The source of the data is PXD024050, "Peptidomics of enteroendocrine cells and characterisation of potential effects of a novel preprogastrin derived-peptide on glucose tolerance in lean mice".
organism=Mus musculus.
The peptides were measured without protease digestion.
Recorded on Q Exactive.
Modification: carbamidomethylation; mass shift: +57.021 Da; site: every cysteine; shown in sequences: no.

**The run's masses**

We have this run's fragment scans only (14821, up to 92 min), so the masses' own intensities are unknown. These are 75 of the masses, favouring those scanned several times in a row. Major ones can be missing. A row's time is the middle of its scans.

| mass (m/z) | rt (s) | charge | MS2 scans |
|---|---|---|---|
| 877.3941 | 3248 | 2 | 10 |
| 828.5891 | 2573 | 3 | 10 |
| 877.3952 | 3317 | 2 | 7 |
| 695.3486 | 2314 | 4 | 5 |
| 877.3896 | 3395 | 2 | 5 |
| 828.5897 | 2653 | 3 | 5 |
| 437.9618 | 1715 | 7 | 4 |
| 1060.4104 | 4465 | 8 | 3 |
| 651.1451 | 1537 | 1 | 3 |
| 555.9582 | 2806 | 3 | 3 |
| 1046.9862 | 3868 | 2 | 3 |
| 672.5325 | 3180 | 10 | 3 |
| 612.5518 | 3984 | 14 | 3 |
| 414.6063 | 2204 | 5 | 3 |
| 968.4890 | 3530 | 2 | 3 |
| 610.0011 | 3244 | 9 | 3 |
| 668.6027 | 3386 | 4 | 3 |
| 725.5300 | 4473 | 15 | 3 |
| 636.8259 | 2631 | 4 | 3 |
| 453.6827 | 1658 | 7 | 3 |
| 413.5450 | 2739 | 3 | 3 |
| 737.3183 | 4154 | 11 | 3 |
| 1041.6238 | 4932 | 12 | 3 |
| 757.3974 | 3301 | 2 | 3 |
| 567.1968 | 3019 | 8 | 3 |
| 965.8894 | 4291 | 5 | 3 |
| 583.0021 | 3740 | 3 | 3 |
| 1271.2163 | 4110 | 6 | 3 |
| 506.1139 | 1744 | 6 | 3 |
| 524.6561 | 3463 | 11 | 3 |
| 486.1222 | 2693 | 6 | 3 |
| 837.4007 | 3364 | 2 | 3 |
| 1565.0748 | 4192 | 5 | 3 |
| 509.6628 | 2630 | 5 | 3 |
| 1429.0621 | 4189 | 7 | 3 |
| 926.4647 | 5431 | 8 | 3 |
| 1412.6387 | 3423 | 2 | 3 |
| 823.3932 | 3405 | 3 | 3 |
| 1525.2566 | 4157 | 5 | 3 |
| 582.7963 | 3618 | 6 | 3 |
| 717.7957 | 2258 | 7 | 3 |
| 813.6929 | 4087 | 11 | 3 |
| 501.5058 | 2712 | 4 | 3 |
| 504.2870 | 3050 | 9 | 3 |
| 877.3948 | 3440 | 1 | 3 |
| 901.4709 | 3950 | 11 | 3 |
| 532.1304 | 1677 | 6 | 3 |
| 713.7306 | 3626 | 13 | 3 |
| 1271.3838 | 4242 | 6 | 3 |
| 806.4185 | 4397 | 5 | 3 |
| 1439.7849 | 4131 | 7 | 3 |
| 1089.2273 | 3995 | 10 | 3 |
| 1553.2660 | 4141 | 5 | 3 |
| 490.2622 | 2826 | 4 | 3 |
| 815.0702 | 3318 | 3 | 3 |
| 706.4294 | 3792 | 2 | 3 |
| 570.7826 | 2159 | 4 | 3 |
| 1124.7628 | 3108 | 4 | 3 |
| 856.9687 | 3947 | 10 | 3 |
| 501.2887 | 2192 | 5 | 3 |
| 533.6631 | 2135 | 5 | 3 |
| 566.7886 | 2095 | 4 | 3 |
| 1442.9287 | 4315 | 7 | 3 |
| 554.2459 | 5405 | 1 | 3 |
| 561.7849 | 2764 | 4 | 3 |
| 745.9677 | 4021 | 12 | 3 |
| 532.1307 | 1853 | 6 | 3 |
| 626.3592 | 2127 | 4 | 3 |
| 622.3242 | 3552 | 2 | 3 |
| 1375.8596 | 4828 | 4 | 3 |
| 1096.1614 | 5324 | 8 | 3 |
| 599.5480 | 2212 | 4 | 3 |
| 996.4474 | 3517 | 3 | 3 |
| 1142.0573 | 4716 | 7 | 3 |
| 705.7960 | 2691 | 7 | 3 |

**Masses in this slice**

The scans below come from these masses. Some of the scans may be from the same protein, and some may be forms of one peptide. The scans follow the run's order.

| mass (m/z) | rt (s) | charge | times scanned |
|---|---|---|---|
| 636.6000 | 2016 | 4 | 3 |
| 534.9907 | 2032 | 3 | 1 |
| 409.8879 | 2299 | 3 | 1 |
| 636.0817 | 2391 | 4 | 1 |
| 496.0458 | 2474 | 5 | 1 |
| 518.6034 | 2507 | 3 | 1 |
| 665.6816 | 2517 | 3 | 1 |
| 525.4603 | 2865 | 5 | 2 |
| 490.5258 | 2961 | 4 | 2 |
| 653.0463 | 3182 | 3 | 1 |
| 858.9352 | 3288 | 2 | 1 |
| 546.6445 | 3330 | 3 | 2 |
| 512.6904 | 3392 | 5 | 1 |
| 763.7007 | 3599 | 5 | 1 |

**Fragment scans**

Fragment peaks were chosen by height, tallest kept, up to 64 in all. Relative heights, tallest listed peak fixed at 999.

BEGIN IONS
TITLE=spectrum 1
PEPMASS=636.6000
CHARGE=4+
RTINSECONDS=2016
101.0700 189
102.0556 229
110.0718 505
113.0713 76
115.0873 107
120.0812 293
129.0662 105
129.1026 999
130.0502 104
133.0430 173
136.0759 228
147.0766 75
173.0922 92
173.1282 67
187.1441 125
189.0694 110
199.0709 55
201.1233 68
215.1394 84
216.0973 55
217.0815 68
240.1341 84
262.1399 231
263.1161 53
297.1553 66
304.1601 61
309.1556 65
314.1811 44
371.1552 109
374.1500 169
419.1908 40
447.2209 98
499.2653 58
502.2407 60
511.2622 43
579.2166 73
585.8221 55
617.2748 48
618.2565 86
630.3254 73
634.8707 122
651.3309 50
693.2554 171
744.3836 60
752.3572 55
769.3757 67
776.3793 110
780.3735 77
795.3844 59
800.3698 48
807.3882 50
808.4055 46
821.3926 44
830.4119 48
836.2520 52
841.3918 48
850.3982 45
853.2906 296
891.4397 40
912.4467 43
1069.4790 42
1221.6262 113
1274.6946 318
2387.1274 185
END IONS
Potential peptides: unknown

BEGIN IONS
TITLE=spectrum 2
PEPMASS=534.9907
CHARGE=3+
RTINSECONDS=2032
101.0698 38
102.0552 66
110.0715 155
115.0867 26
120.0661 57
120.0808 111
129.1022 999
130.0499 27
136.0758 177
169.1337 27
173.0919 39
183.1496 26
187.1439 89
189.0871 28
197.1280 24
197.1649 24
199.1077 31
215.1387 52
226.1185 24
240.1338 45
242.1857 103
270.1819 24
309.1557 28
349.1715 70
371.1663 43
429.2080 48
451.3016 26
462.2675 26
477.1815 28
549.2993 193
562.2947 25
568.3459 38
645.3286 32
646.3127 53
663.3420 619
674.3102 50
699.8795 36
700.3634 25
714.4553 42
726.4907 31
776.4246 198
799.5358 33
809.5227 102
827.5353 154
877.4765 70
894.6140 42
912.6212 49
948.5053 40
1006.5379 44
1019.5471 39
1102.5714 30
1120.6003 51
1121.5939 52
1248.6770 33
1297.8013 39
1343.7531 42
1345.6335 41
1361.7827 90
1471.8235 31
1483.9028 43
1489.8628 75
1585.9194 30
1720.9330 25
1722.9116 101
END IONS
Potential peptides:
#1 IKLKTAATLNSRVST 99%
From: trypsin (Prss3b, Q9CPN9)
Fragment ions: y1-H2O+ (102.0552), y1+ (120.0661), b3-H2O++ (169.1337), internal TA (173.0919), internal TL-CO (187.1439), y2-H2O+ (189.0871), internal TL-H2O (197.1280), internal TL (215.1387), b2+ (242.1857), y4+ (462.2675), y5+ (549.2993), y6-H2O+ (645.3286), y6-NH3+ (646.3127), y6+ (663.3420), b7+ (726.4907), y7+ (776.4246), a8+ (799.5358), b8-H2O+ (809.5227), b8+ (827.5353), y8+ (877.4765), y9+ (948.5053), y10+ (1019.5471), y11-H2O+ (1102.5714), y11+ (1120.6003), y11+ 13C (1121.5939), y12+ (1248.6770), b12+ (1297.8013), y13-H2O+ (1343.7531), y13+ (1361.7827), b14+ (1483.9028), y14+ (1489.8628)

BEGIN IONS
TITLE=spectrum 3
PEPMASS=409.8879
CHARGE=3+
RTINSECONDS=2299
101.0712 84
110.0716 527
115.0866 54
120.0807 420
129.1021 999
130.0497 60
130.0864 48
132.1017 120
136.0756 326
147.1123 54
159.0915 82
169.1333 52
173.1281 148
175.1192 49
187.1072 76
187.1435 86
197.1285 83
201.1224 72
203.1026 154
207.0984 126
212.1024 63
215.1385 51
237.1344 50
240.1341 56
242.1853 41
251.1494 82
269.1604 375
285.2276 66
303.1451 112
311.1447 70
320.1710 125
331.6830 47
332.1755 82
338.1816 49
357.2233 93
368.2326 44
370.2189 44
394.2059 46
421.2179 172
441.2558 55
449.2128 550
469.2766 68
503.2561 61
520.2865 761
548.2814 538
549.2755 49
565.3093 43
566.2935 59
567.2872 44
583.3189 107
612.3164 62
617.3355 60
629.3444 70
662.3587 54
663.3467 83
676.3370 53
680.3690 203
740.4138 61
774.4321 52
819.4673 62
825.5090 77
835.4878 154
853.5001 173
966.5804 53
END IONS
Potential peptides:
#1 YREVPNTVHL 99%
From: NADH dehydrogenase [ubiquinone] 1 alpha subcomplex subunit 6 (Ndufa6, Q9CQZ5)
Fragment ions: immonium H (110.0716), y1+ (132.1017), immonium Y (136.0756), internal VP-CO (169.1333), internal TV-CO (173.1281), internal VP (197.1285), internal TV (201.1224), internal PN (212.1024), internal VH (237.1344), y2-H2O+ (251.1494), y2+ (269.1604), b2-NH3+ (303.1451), b2+ (320.1710), y6-H2O++ (331.6830), y6-NH3++ (332.1755), internal TVH (338.1816), y3+ (368.2326), a3+ (421.2179), b3+ (449.2128), y4+ (469.2766), a4+ (520.2865), b4+ (548.2814), internal PNTVH (549.2755), y5-H2O+ (565.3093), y5-NH3+ (566.2935), y5+ (583.3189), y6-H2O+ (662.3587), y6-NH3+ (663.3467), y6+ (680.3690)

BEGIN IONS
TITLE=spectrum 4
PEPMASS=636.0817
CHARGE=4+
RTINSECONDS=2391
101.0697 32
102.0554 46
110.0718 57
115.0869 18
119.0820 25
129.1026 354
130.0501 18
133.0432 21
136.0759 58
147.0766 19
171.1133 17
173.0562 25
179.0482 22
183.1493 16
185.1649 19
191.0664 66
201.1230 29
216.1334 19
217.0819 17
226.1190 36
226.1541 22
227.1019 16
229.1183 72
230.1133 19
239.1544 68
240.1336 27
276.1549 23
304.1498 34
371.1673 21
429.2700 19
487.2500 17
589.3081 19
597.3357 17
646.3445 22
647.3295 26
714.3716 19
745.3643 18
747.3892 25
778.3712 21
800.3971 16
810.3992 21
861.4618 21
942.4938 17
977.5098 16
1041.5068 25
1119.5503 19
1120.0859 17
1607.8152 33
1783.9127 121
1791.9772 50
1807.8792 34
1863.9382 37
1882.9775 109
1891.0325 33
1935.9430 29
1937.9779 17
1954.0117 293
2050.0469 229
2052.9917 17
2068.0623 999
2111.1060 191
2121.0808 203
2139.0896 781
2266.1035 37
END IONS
Potential peptides:
#1 ESMIKKPRPTRAEGSDVANAVLDG 90%
From: Pyruvate kinase PKM (Pkm, P52480)
Fragment ions: a1+ (102.0554), internal VA (171.1133), y2-H2O+ (173.0562), y2+ (191.0664), internal LD-CO (201.1230), b2+ (217.0819), internal KP (226.1541), internal LD (229.1183), y3+ (304.1498), b18++ (977.5098), b16+ (1783.9127), y18-NH3+ (1807.8792), b17+ (1882.9775), b18+ (1954.0117), b19-H2O+ (2050.0469), b19+ (2068.0623), a20+ (2111.1060), b20-H2O+ (2121.0808), b20+ (2139.0896)

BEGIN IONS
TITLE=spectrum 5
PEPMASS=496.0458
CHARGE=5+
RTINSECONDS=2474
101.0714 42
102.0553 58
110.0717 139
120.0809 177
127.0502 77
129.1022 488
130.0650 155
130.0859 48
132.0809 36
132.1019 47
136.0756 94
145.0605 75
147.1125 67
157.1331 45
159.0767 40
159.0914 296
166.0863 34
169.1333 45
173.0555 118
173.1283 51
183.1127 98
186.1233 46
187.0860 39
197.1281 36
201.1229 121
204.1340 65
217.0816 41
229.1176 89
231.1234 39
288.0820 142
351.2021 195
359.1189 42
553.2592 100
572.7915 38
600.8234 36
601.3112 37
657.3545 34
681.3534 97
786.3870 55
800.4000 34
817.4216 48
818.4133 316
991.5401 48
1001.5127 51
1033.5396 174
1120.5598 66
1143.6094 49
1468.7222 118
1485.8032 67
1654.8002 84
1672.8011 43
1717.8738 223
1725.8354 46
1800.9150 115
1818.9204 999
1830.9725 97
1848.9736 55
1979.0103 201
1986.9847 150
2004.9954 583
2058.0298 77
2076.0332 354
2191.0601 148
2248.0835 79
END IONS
Potential peptides:
#1 LDGDAWTNRWVESKHKSDFGK 99%
From: Calreticulin (Calr, P14211)
Fragment ions: immonium E (102.0553), immonium H (110.0717), immonium F (120.0809), y1-H2O+ (129.1022), y1-NH3+ (130.0859), internal DG-CO (145.0605), y1+ (147.1125), immonium W (159.0914), internal DG (173.0555), y2-H2O+ (186.1233), a2+ (201.1229), y2+ (204.1340), internal ES (217.0816), b2+ (229.1176), internal DGD (288.0820), y3+ (351.2021), internal DGDA (359.1189), y5+ (553.2592), y10-H2O++ (572.7915), y6+ (681.3534), y7-H2O+ (800.4000), y7+ (818.4133), y9+ (1033.5396), y14+ (1717.8738), y15-H2O+ (1800.9150), y15+ (1818.9204), y16-H2O+ (1986.9847), y16+ (2004.9954), y17-H2O+ (2058.0298), y17+ (2076.0332), y18+ (2191.0601), y19+ (2248.0835)

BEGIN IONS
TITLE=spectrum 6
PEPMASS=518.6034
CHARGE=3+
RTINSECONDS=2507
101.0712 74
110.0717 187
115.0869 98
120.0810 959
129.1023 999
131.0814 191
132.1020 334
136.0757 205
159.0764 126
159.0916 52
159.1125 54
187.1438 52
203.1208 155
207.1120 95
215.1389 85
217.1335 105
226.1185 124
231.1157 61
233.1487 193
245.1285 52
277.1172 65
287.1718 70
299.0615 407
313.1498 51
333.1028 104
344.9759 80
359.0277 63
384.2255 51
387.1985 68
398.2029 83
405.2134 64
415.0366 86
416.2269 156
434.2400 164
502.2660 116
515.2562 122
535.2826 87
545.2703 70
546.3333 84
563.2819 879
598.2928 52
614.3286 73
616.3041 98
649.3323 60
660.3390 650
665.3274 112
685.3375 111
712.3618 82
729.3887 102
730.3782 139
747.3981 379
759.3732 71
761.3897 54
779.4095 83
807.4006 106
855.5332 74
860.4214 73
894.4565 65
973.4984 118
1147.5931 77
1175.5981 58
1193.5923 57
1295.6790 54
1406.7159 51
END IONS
Potential peptides:
#1 SAKFEPFSNKGQTL 99%
From: Calreticulin (Calr, P14211)
Fragment ions: immonium Q (101.0712), immonium F (120.0810), a2+ (131.0814), y1+ (132.1020), b2+ (159.0764), y2-H2O+ (215.1389), internal PF-CO (217.1335), y2+ (233.1487), internal PF (245.1285), internal FE (277.1172), b3+ (287.1718), internal SNKG (387.1985), internal KFE (405.2134), b4-H2O+ (416.2269), b4+ (434.2400), internal KFEP (502.2660), b5-H2O+ (545.2703), b5+ (563.2819), b6+ (660.3390), y7-H2O+ (729.3887), y7-NH3+ (730.3782), y7+ (747.3981), a7+ (779.4095), b7+ (807.4006), y8+ (894.4565), y9-H2O+ (973.4984), b11-H2O+ (1175.5981), b11+ (1193.5923)

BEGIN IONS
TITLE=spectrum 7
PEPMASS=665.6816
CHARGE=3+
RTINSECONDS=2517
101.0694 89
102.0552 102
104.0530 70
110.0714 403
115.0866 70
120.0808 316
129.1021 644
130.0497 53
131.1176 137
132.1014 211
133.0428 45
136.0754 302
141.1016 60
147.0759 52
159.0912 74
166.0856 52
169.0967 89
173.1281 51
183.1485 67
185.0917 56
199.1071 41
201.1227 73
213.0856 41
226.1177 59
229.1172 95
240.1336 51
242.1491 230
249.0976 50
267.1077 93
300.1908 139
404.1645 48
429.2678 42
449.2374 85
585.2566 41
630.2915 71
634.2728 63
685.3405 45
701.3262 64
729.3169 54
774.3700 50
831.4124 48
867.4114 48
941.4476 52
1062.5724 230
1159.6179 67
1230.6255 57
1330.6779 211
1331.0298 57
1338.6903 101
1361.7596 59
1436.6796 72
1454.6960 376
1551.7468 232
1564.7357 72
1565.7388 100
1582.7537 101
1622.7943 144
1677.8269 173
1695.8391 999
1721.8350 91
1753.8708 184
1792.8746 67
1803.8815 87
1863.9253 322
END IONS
Potential peptides:
#1 LQYNDPKRVSHIEDPAL 90%
From: NADH dehydrogenase [ubiquinone] 1 beta subcomplex subunit 4 (Ndufb4, Q9CQC7)
Fragment ions: immonium Q (101.0694), immonium E (102.0552), immonium H (110.0714), y1+ (132.1014), immonium Y (136.0754), b2+ (242.1491), y3+ (300.1908), b5+ (634.2728), b11+ (1338.6903), y12+ (1361.7596), b14-H2O+ (1677.8269), b14+ (1695.8391), y15+ (1753.8708), b15+ (1792.8746), b16+ (1863.9253)

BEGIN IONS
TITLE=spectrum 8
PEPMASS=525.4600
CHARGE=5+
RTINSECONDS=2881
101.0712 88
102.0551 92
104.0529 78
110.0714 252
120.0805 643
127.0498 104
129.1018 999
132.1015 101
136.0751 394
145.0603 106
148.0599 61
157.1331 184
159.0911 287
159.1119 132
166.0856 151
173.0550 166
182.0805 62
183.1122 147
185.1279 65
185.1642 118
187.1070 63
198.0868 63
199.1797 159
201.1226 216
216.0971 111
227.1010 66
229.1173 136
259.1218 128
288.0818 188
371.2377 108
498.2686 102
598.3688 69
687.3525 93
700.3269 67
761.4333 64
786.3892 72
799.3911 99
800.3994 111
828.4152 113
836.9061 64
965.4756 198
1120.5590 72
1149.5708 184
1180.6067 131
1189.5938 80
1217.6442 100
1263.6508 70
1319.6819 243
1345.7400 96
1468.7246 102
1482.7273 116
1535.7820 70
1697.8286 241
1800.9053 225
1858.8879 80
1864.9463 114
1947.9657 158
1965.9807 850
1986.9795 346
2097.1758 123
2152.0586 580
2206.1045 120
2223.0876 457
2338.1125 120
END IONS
Relative to scan 5, the neutral mass is about 147.07 Da heavier. The peaks in common include that scan's b2+. Moved by the same mass: scan 5's y3+ to 498.2686 (y4+ here), y5+ to 700.3269 (y6+ here), y6+ to 828.4152 (y7+ here), y7+ to 965.4756 (y8+ here), y9+ to 1180.6067 (y10+ here).
Potential peptides:
#1 LDGDAWTNRWVESKHKSDFGKF 99%
From: Calreticulin (Calr, P14211)
Fragment ions: immonium E (102.0551), immonium H (110.0714), immonium F (120.0805), internal DG-CO (145.0603), immonium W (159.0911), y1+ (166.0856), internal DG (173.0550), internal TN-H2O (198.0868), a2+ (201.1226), internal TN (216.0971), b2+ (229.1173), internal DGD (288.0818), y4+ (498.2686), y6+ (700.3269), y7+ (828.4152), y8+ (965.4756), y10+ (1180.6067), y15+ (1864.9463), y16-H2O+ (1947.9657), y16+ (1965.9807), y17+ (2152.0586), y18+ (2223.0876), y19+ (2338.1125)

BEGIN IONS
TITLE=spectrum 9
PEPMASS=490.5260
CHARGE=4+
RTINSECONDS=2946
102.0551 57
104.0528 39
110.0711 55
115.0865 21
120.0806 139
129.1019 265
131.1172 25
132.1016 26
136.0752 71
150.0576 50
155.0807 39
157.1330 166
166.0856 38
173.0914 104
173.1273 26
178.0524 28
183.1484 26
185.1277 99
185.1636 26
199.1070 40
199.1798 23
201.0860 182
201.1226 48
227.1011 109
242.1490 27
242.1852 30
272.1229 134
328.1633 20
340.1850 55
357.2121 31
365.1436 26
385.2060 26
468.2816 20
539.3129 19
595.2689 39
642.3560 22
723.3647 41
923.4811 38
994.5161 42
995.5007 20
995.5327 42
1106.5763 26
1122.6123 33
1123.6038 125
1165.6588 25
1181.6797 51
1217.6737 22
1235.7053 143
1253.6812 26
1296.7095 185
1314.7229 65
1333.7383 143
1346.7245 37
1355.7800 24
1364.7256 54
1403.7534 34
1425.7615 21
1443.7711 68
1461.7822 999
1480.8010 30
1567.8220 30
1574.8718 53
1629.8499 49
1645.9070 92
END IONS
Potential peptides:
#1 IAEAIPELKASIKKGEDF 99%
From: Malate dehydrogenase, mitochondrial (Mdh2, P08249)
Fragment ions: immonium E (102.0551), immonium F (120.0806), a2+ (157.1330), y1+ (166.0856), internal AE-CO (173.0914), internal SI-CO (173.1273), b2+ (185.1277), internal PE-CO (199.1070), internal AE (201.0860), internal SI (201.1226), internal PE (227.1011), internal LK (242.1852), internal AEA (272.1229), internal IPE (340.1850), a4+ (357.2121), b4+ (385.2060), internal PELK (468.2816), internal PELKA (539.3129), y5+ (595.2689), y6+ (723.3647), y8+ (923.4811), y9+ (994.5161), y10+ (1122.6123), y11-H2O+ (1217.6737), y11+ (1235.7053), y12-H2O+ (1346.7245), y12+ (1364.7256), y13-H2O+ (1443.7711), y13+ (1461.7822), y14+ (1574.8718), y15+ (1645.9070)

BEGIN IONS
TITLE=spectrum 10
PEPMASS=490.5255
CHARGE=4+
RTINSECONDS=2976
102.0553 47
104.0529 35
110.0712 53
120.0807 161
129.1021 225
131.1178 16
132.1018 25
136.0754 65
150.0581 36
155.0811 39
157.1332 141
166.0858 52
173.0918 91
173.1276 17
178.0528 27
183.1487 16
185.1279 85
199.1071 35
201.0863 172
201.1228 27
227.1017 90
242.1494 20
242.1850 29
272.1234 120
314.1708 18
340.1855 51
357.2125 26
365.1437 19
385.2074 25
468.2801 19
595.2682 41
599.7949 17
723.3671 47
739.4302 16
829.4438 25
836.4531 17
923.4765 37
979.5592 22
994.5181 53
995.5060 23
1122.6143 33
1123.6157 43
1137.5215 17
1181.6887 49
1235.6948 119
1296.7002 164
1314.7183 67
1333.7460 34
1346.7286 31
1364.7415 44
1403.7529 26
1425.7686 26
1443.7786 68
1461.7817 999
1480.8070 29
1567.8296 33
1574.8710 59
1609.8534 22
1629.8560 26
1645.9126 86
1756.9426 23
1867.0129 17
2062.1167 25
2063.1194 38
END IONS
The same precursor as scan 9. Recurring here: scan 9's y8+, y9+, y10+, y11+, y12+, y13+, y14+ and y15+.
Potential peptides:
#1 IAEAIPELKASIKKGEDF 99%
From: Malate dehydrogenase, mitochondrial (Mdh2, P08249)
Fragment ions: immonium E (102.0553), immonium F (120.0807), a2+ (157.1332), y1+ (166.0858), internal AE-CO (173.0918), internal SI-CO (173.1276), b2+ (185.1279), internal PE-CO (199.1071), internal AE (201.0863), internal SI (201.1228), internal PE (227.1017), internal LK (242.1850), internal AEA (272.1234), b3+ (314.1708), internal IPE (340.1855), a4+ (357.2125), b4+ (385.2074), internal PELK (468.2801), y5+ (595.2682), y6+ (723.3671), y7+ (836.4531), y8+ (923.4765), y9+ (994.5181), y10+ (1122.6143), y10+ 13C (1123.6157), y11+ (1235.6948), y12-H2O+ (1346.7286), y12+ (1364.7415), y13-H2O+ (1443.7786), y13+ (1461.7817), y14+ (1574.8710), y15+ (1645.9126), y16-H2O+ (1756.9426)

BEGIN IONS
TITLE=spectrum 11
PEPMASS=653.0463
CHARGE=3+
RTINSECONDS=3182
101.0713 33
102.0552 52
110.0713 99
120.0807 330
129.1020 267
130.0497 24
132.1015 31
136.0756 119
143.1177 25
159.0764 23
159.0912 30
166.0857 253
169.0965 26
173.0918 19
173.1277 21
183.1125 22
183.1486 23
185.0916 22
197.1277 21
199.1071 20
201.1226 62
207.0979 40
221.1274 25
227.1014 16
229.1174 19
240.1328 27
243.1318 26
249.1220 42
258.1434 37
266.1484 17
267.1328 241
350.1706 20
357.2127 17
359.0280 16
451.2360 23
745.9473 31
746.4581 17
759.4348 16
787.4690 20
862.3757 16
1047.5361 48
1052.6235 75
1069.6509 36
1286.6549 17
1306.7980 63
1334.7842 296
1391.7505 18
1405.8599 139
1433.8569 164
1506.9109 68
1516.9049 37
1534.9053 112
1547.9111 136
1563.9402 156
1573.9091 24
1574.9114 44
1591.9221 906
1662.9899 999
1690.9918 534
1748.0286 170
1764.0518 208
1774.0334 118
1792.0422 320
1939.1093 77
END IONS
Potential peptides:
#1 ATVTALRRTVPPAVTGVTF 99%
From: Fructose-bisphosphate aldolase A (Aldoa, P05064)
Fragment ions: immonium F (120.0807), internal TG (159.0764), y1+ (166.0857), internal PA (169.0965), b2+ (173.0918), internal TV-CO (173.1277), internal TV-H2O (183.1125), internal VP (197.1277), internal TV (201.1226), internal VTG-H2O (240.1328), y2-H2O+ (249.1220), internal VTG (258.1434), internal PPA (266.1484), y2+ (267.1328), internal VTGV (357.2127), b15-NH3++ (759.4348), b16-H2O++ (787.4690), b10-NH3+ (1052.6235), b10+ (1069.6509), a13+ (1306.7980), b13+ (1334.7842), a14+ (1405.8599), b14+ (1433.8569), a15+ (1506.9109), b15-H2O+ (1516.9049), b15+ (1534.9053), b16-H2O+ (1573.9091), b16-NH3+ (1574.9114), b16+ (1591.9221), a17+ (1662.9899), b17+ (1690.9918), a18+ (1764.0518), b18-H2O+ (1774.0334), b18+ (1792.0422)

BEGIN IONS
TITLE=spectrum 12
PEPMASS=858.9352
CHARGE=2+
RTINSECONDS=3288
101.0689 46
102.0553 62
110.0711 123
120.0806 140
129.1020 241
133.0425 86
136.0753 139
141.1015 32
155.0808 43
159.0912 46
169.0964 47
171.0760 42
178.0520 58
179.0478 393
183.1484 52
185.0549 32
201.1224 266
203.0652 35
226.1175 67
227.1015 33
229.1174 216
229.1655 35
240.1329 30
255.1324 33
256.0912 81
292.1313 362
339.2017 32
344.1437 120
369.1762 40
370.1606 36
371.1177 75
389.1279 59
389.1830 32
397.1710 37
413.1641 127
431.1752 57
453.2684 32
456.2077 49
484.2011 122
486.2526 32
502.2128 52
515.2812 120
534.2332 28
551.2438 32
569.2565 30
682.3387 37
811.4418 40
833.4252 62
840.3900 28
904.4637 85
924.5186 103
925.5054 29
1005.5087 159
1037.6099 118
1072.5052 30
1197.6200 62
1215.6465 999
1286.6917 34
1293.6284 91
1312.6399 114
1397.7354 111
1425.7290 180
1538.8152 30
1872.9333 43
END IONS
Potential peptides:
#1 DIDSAPITARNTGIIC 99%
From: Pyruvate kinase PKM (Pkm, P52480)
Fragment ions: immonium C(cam) (133.0425), internal AP-CO (141.1015), internal AP (169.0964), y1+ (179.0478), internal DS-H2O (185.0549), a2+ (201.1224), internal DS (203.0652), b2+ (229.1174), y2+ (292.1313), b3+ (344.1437), b4-H2O+ (413.1641), b4+ (431.1752), b5-H2O+ (484.2011), b5+ (502.2128), y7+ (833.4252), y8+ (904.4637), y9+ (1005.5087), y11+ (1215.6465), y12+ (1286.6917), b13+ (1312.6399), a14+ (1397.7354), b14+ (1425.7290), b15+ (1538.8152)

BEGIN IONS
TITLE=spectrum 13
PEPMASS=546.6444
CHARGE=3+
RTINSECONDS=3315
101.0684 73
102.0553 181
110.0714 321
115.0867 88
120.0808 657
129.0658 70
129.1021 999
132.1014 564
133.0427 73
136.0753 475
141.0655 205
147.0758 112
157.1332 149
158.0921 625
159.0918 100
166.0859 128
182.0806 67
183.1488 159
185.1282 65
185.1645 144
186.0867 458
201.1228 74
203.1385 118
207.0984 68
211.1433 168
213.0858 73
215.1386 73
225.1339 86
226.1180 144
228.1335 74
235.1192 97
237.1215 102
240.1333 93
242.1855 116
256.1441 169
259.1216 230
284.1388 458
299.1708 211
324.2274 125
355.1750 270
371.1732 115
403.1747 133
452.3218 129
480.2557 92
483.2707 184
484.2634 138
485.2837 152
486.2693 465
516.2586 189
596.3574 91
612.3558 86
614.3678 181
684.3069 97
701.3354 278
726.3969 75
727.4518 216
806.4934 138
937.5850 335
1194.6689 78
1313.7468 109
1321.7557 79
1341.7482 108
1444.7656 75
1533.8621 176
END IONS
Potential peptides:
#1 NAINKCPLLKPWAL 99%
From: Fructose-bisphosphate aldolase A (Aldoa, P05064)
Fragment ions: y1+ (132.1014), immonium C(cam) (133.0427), a2+ (158.0921), immonium W (159.0918), y2-H2O+ (185.1282), b2+ (186.0867), y2+ (203.1385), b3+ (299.1708), internal PLL (324.2274), internal PWA (355.1750), internal CPL (371.1732), internal NKC (403.1747), internal PLLK (452.3218), internal KPWA (483.2707), y4+ (486.2693), internal INKC (516.2586), y5+ (614.3678), b6-NH3+ (684.3069), b6+ (701.3354), y6+ (727.4518), y8+ (937.5850)

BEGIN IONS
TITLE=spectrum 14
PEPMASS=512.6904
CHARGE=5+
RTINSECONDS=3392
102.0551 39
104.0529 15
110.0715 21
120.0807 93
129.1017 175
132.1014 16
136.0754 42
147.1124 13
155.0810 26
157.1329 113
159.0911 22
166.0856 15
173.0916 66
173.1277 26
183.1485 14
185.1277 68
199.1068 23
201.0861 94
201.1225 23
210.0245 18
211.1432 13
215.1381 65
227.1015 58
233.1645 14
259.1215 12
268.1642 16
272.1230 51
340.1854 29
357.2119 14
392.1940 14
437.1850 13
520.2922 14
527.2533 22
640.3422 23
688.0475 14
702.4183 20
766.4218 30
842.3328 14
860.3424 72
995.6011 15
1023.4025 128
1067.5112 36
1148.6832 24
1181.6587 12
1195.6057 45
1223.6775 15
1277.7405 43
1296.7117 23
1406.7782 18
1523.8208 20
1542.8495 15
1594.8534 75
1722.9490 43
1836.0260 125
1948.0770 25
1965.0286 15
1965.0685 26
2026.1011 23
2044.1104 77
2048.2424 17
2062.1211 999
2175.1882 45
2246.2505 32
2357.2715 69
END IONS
Against scan 9, the neutral mass is about 600.34 Da heavier. The peaks in common include that scan's b2+. Moved by the same mass: that scan's y1+ to 766.4218 (y6+ here), y5+ to 1195.6057 (y10+ here), y8+ to 1523.8208 (y13+ here), y9+ to 1594.8534 (y14+ here), y10+ to 1722.9490 (y15+ here).
Potential peptides:
#1 IAEAIPELKASIKKGEDFVKNMK 99%
From: Malate dehydrogenase, mitochondrial (Mdh2, P08249)
Fragment ions: immonium E (102.0551), immonium M (104.0529), immonium F (120.0807), y1-H2O+ (129.1017), y1+ (147.1124), a2+ (157.1329), internal AE-CO (173.0916), internal SI-CO (173.1277), internal IP-CO (183.1485), b2+ (185.1277), internal PE-CO (199.1068), internal AE (201.0861), internal SI (201.1225), internal IP (211.1432), internal PE (227.1015), internal AEA (272.1230), internal IPE (340.1854), y3+ (392.1940), y4+ (520.2922), y18+++ (688.0475), y6+ (766.4218), y9+ (1067.5112), y10+ (1195.6057), y22++ (1223.6775), y13+ (1523.8208), y14+ (1594.8534), y15+ (1722.9490), y16+ (1836.0260), y17+ (1965.0685), y18-H2O+ (2044.1104), y18+ (2062.1211), y19+ (2175.1882), y20+ (2246.2505), y21-H2O+ (2357.2715)

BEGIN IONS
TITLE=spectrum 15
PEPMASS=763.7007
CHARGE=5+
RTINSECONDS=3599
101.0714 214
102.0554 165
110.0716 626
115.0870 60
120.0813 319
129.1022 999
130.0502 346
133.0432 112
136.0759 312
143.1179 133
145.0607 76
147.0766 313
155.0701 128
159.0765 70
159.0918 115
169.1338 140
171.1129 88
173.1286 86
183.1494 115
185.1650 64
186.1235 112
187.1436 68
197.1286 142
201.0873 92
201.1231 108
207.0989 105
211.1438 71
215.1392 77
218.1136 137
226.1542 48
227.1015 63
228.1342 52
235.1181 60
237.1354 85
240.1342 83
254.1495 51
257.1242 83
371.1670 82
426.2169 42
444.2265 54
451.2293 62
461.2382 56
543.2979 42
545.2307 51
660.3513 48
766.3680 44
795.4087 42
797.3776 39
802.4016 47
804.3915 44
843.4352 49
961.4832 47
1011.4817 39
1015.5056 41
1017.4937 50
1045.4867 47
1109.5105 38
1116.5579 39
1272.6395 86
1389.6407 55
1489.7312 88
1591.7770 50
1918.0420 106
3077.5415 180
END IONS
Potential peptides: unassigned

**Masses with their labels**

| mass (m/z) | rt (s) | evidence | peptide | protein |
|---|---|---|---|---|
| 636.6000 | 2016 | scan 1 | no label | - |
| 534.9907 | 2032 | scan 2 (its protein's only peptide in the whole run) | IKLKTAATLNSRVST | Prss3b (rests on one peptide) |
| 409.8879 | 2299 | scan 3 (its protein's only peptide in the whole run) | YREVPNTVHL | Ndufa6 (rests on one peptide) |
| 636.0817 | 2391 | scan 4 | ESMIKKPRPTRAEGSDVANAVLDG | Pkm |
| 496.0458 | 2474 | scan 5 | LDGDAWTNRWVESKHKSDFGK | Calr |
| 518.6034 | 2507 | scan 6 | SAKFEPFSNKGQTL | Calr |
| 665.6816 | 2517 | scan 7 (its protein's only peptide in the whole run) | LQYNDPKRVSHIEDPAL | Ndufb4 (rests on one peptide) |
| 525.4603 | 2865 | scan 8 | LDGDAWTNRWVESKHKSDFGKF | Calr |
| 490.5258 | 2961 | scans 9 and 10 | IAEAIPELKASIKKGEDF | Mdh2 |
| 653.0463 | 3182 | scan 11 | ATVTALRRTVPPAVTGVTF | Aldoa |
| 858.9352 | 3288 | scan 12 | DIDSAPITARNTGIIC | Pkm |
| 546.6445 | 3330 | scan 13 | NAINKCPLLKPWAL | Aldoa |
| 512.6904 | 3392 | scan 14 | IAEAIPELKASIKKGEDFVKNMK | Mdh2 |
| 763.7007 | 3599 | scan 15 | no label | - |

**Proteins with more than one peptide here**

- Scans 4 and 12: 2 peptides of Pyruvate kinase PKM (Pkm, P52480). These scans cover residues 34-49 and 332-355 of its 531 residues.
- Scans 5, 6 and 8: 3 peptides of Calreticulin (Calr, P14211). These scans cover residues 28-49 and 78-91 of its 416 residues.
- Scans 9, 10 and 14: 2 peptides of Malate dehydrogenase, mitochondrial (Mdh2, P08249). These scans cover residues 316-338 of its 338 residues.
- Scans 11 and 13: 2 peptides of Fructose-bisphosphate aldolase A (Aldoa, P05064). These scans cover residues 252-270 and 285-298 of its 364 residues.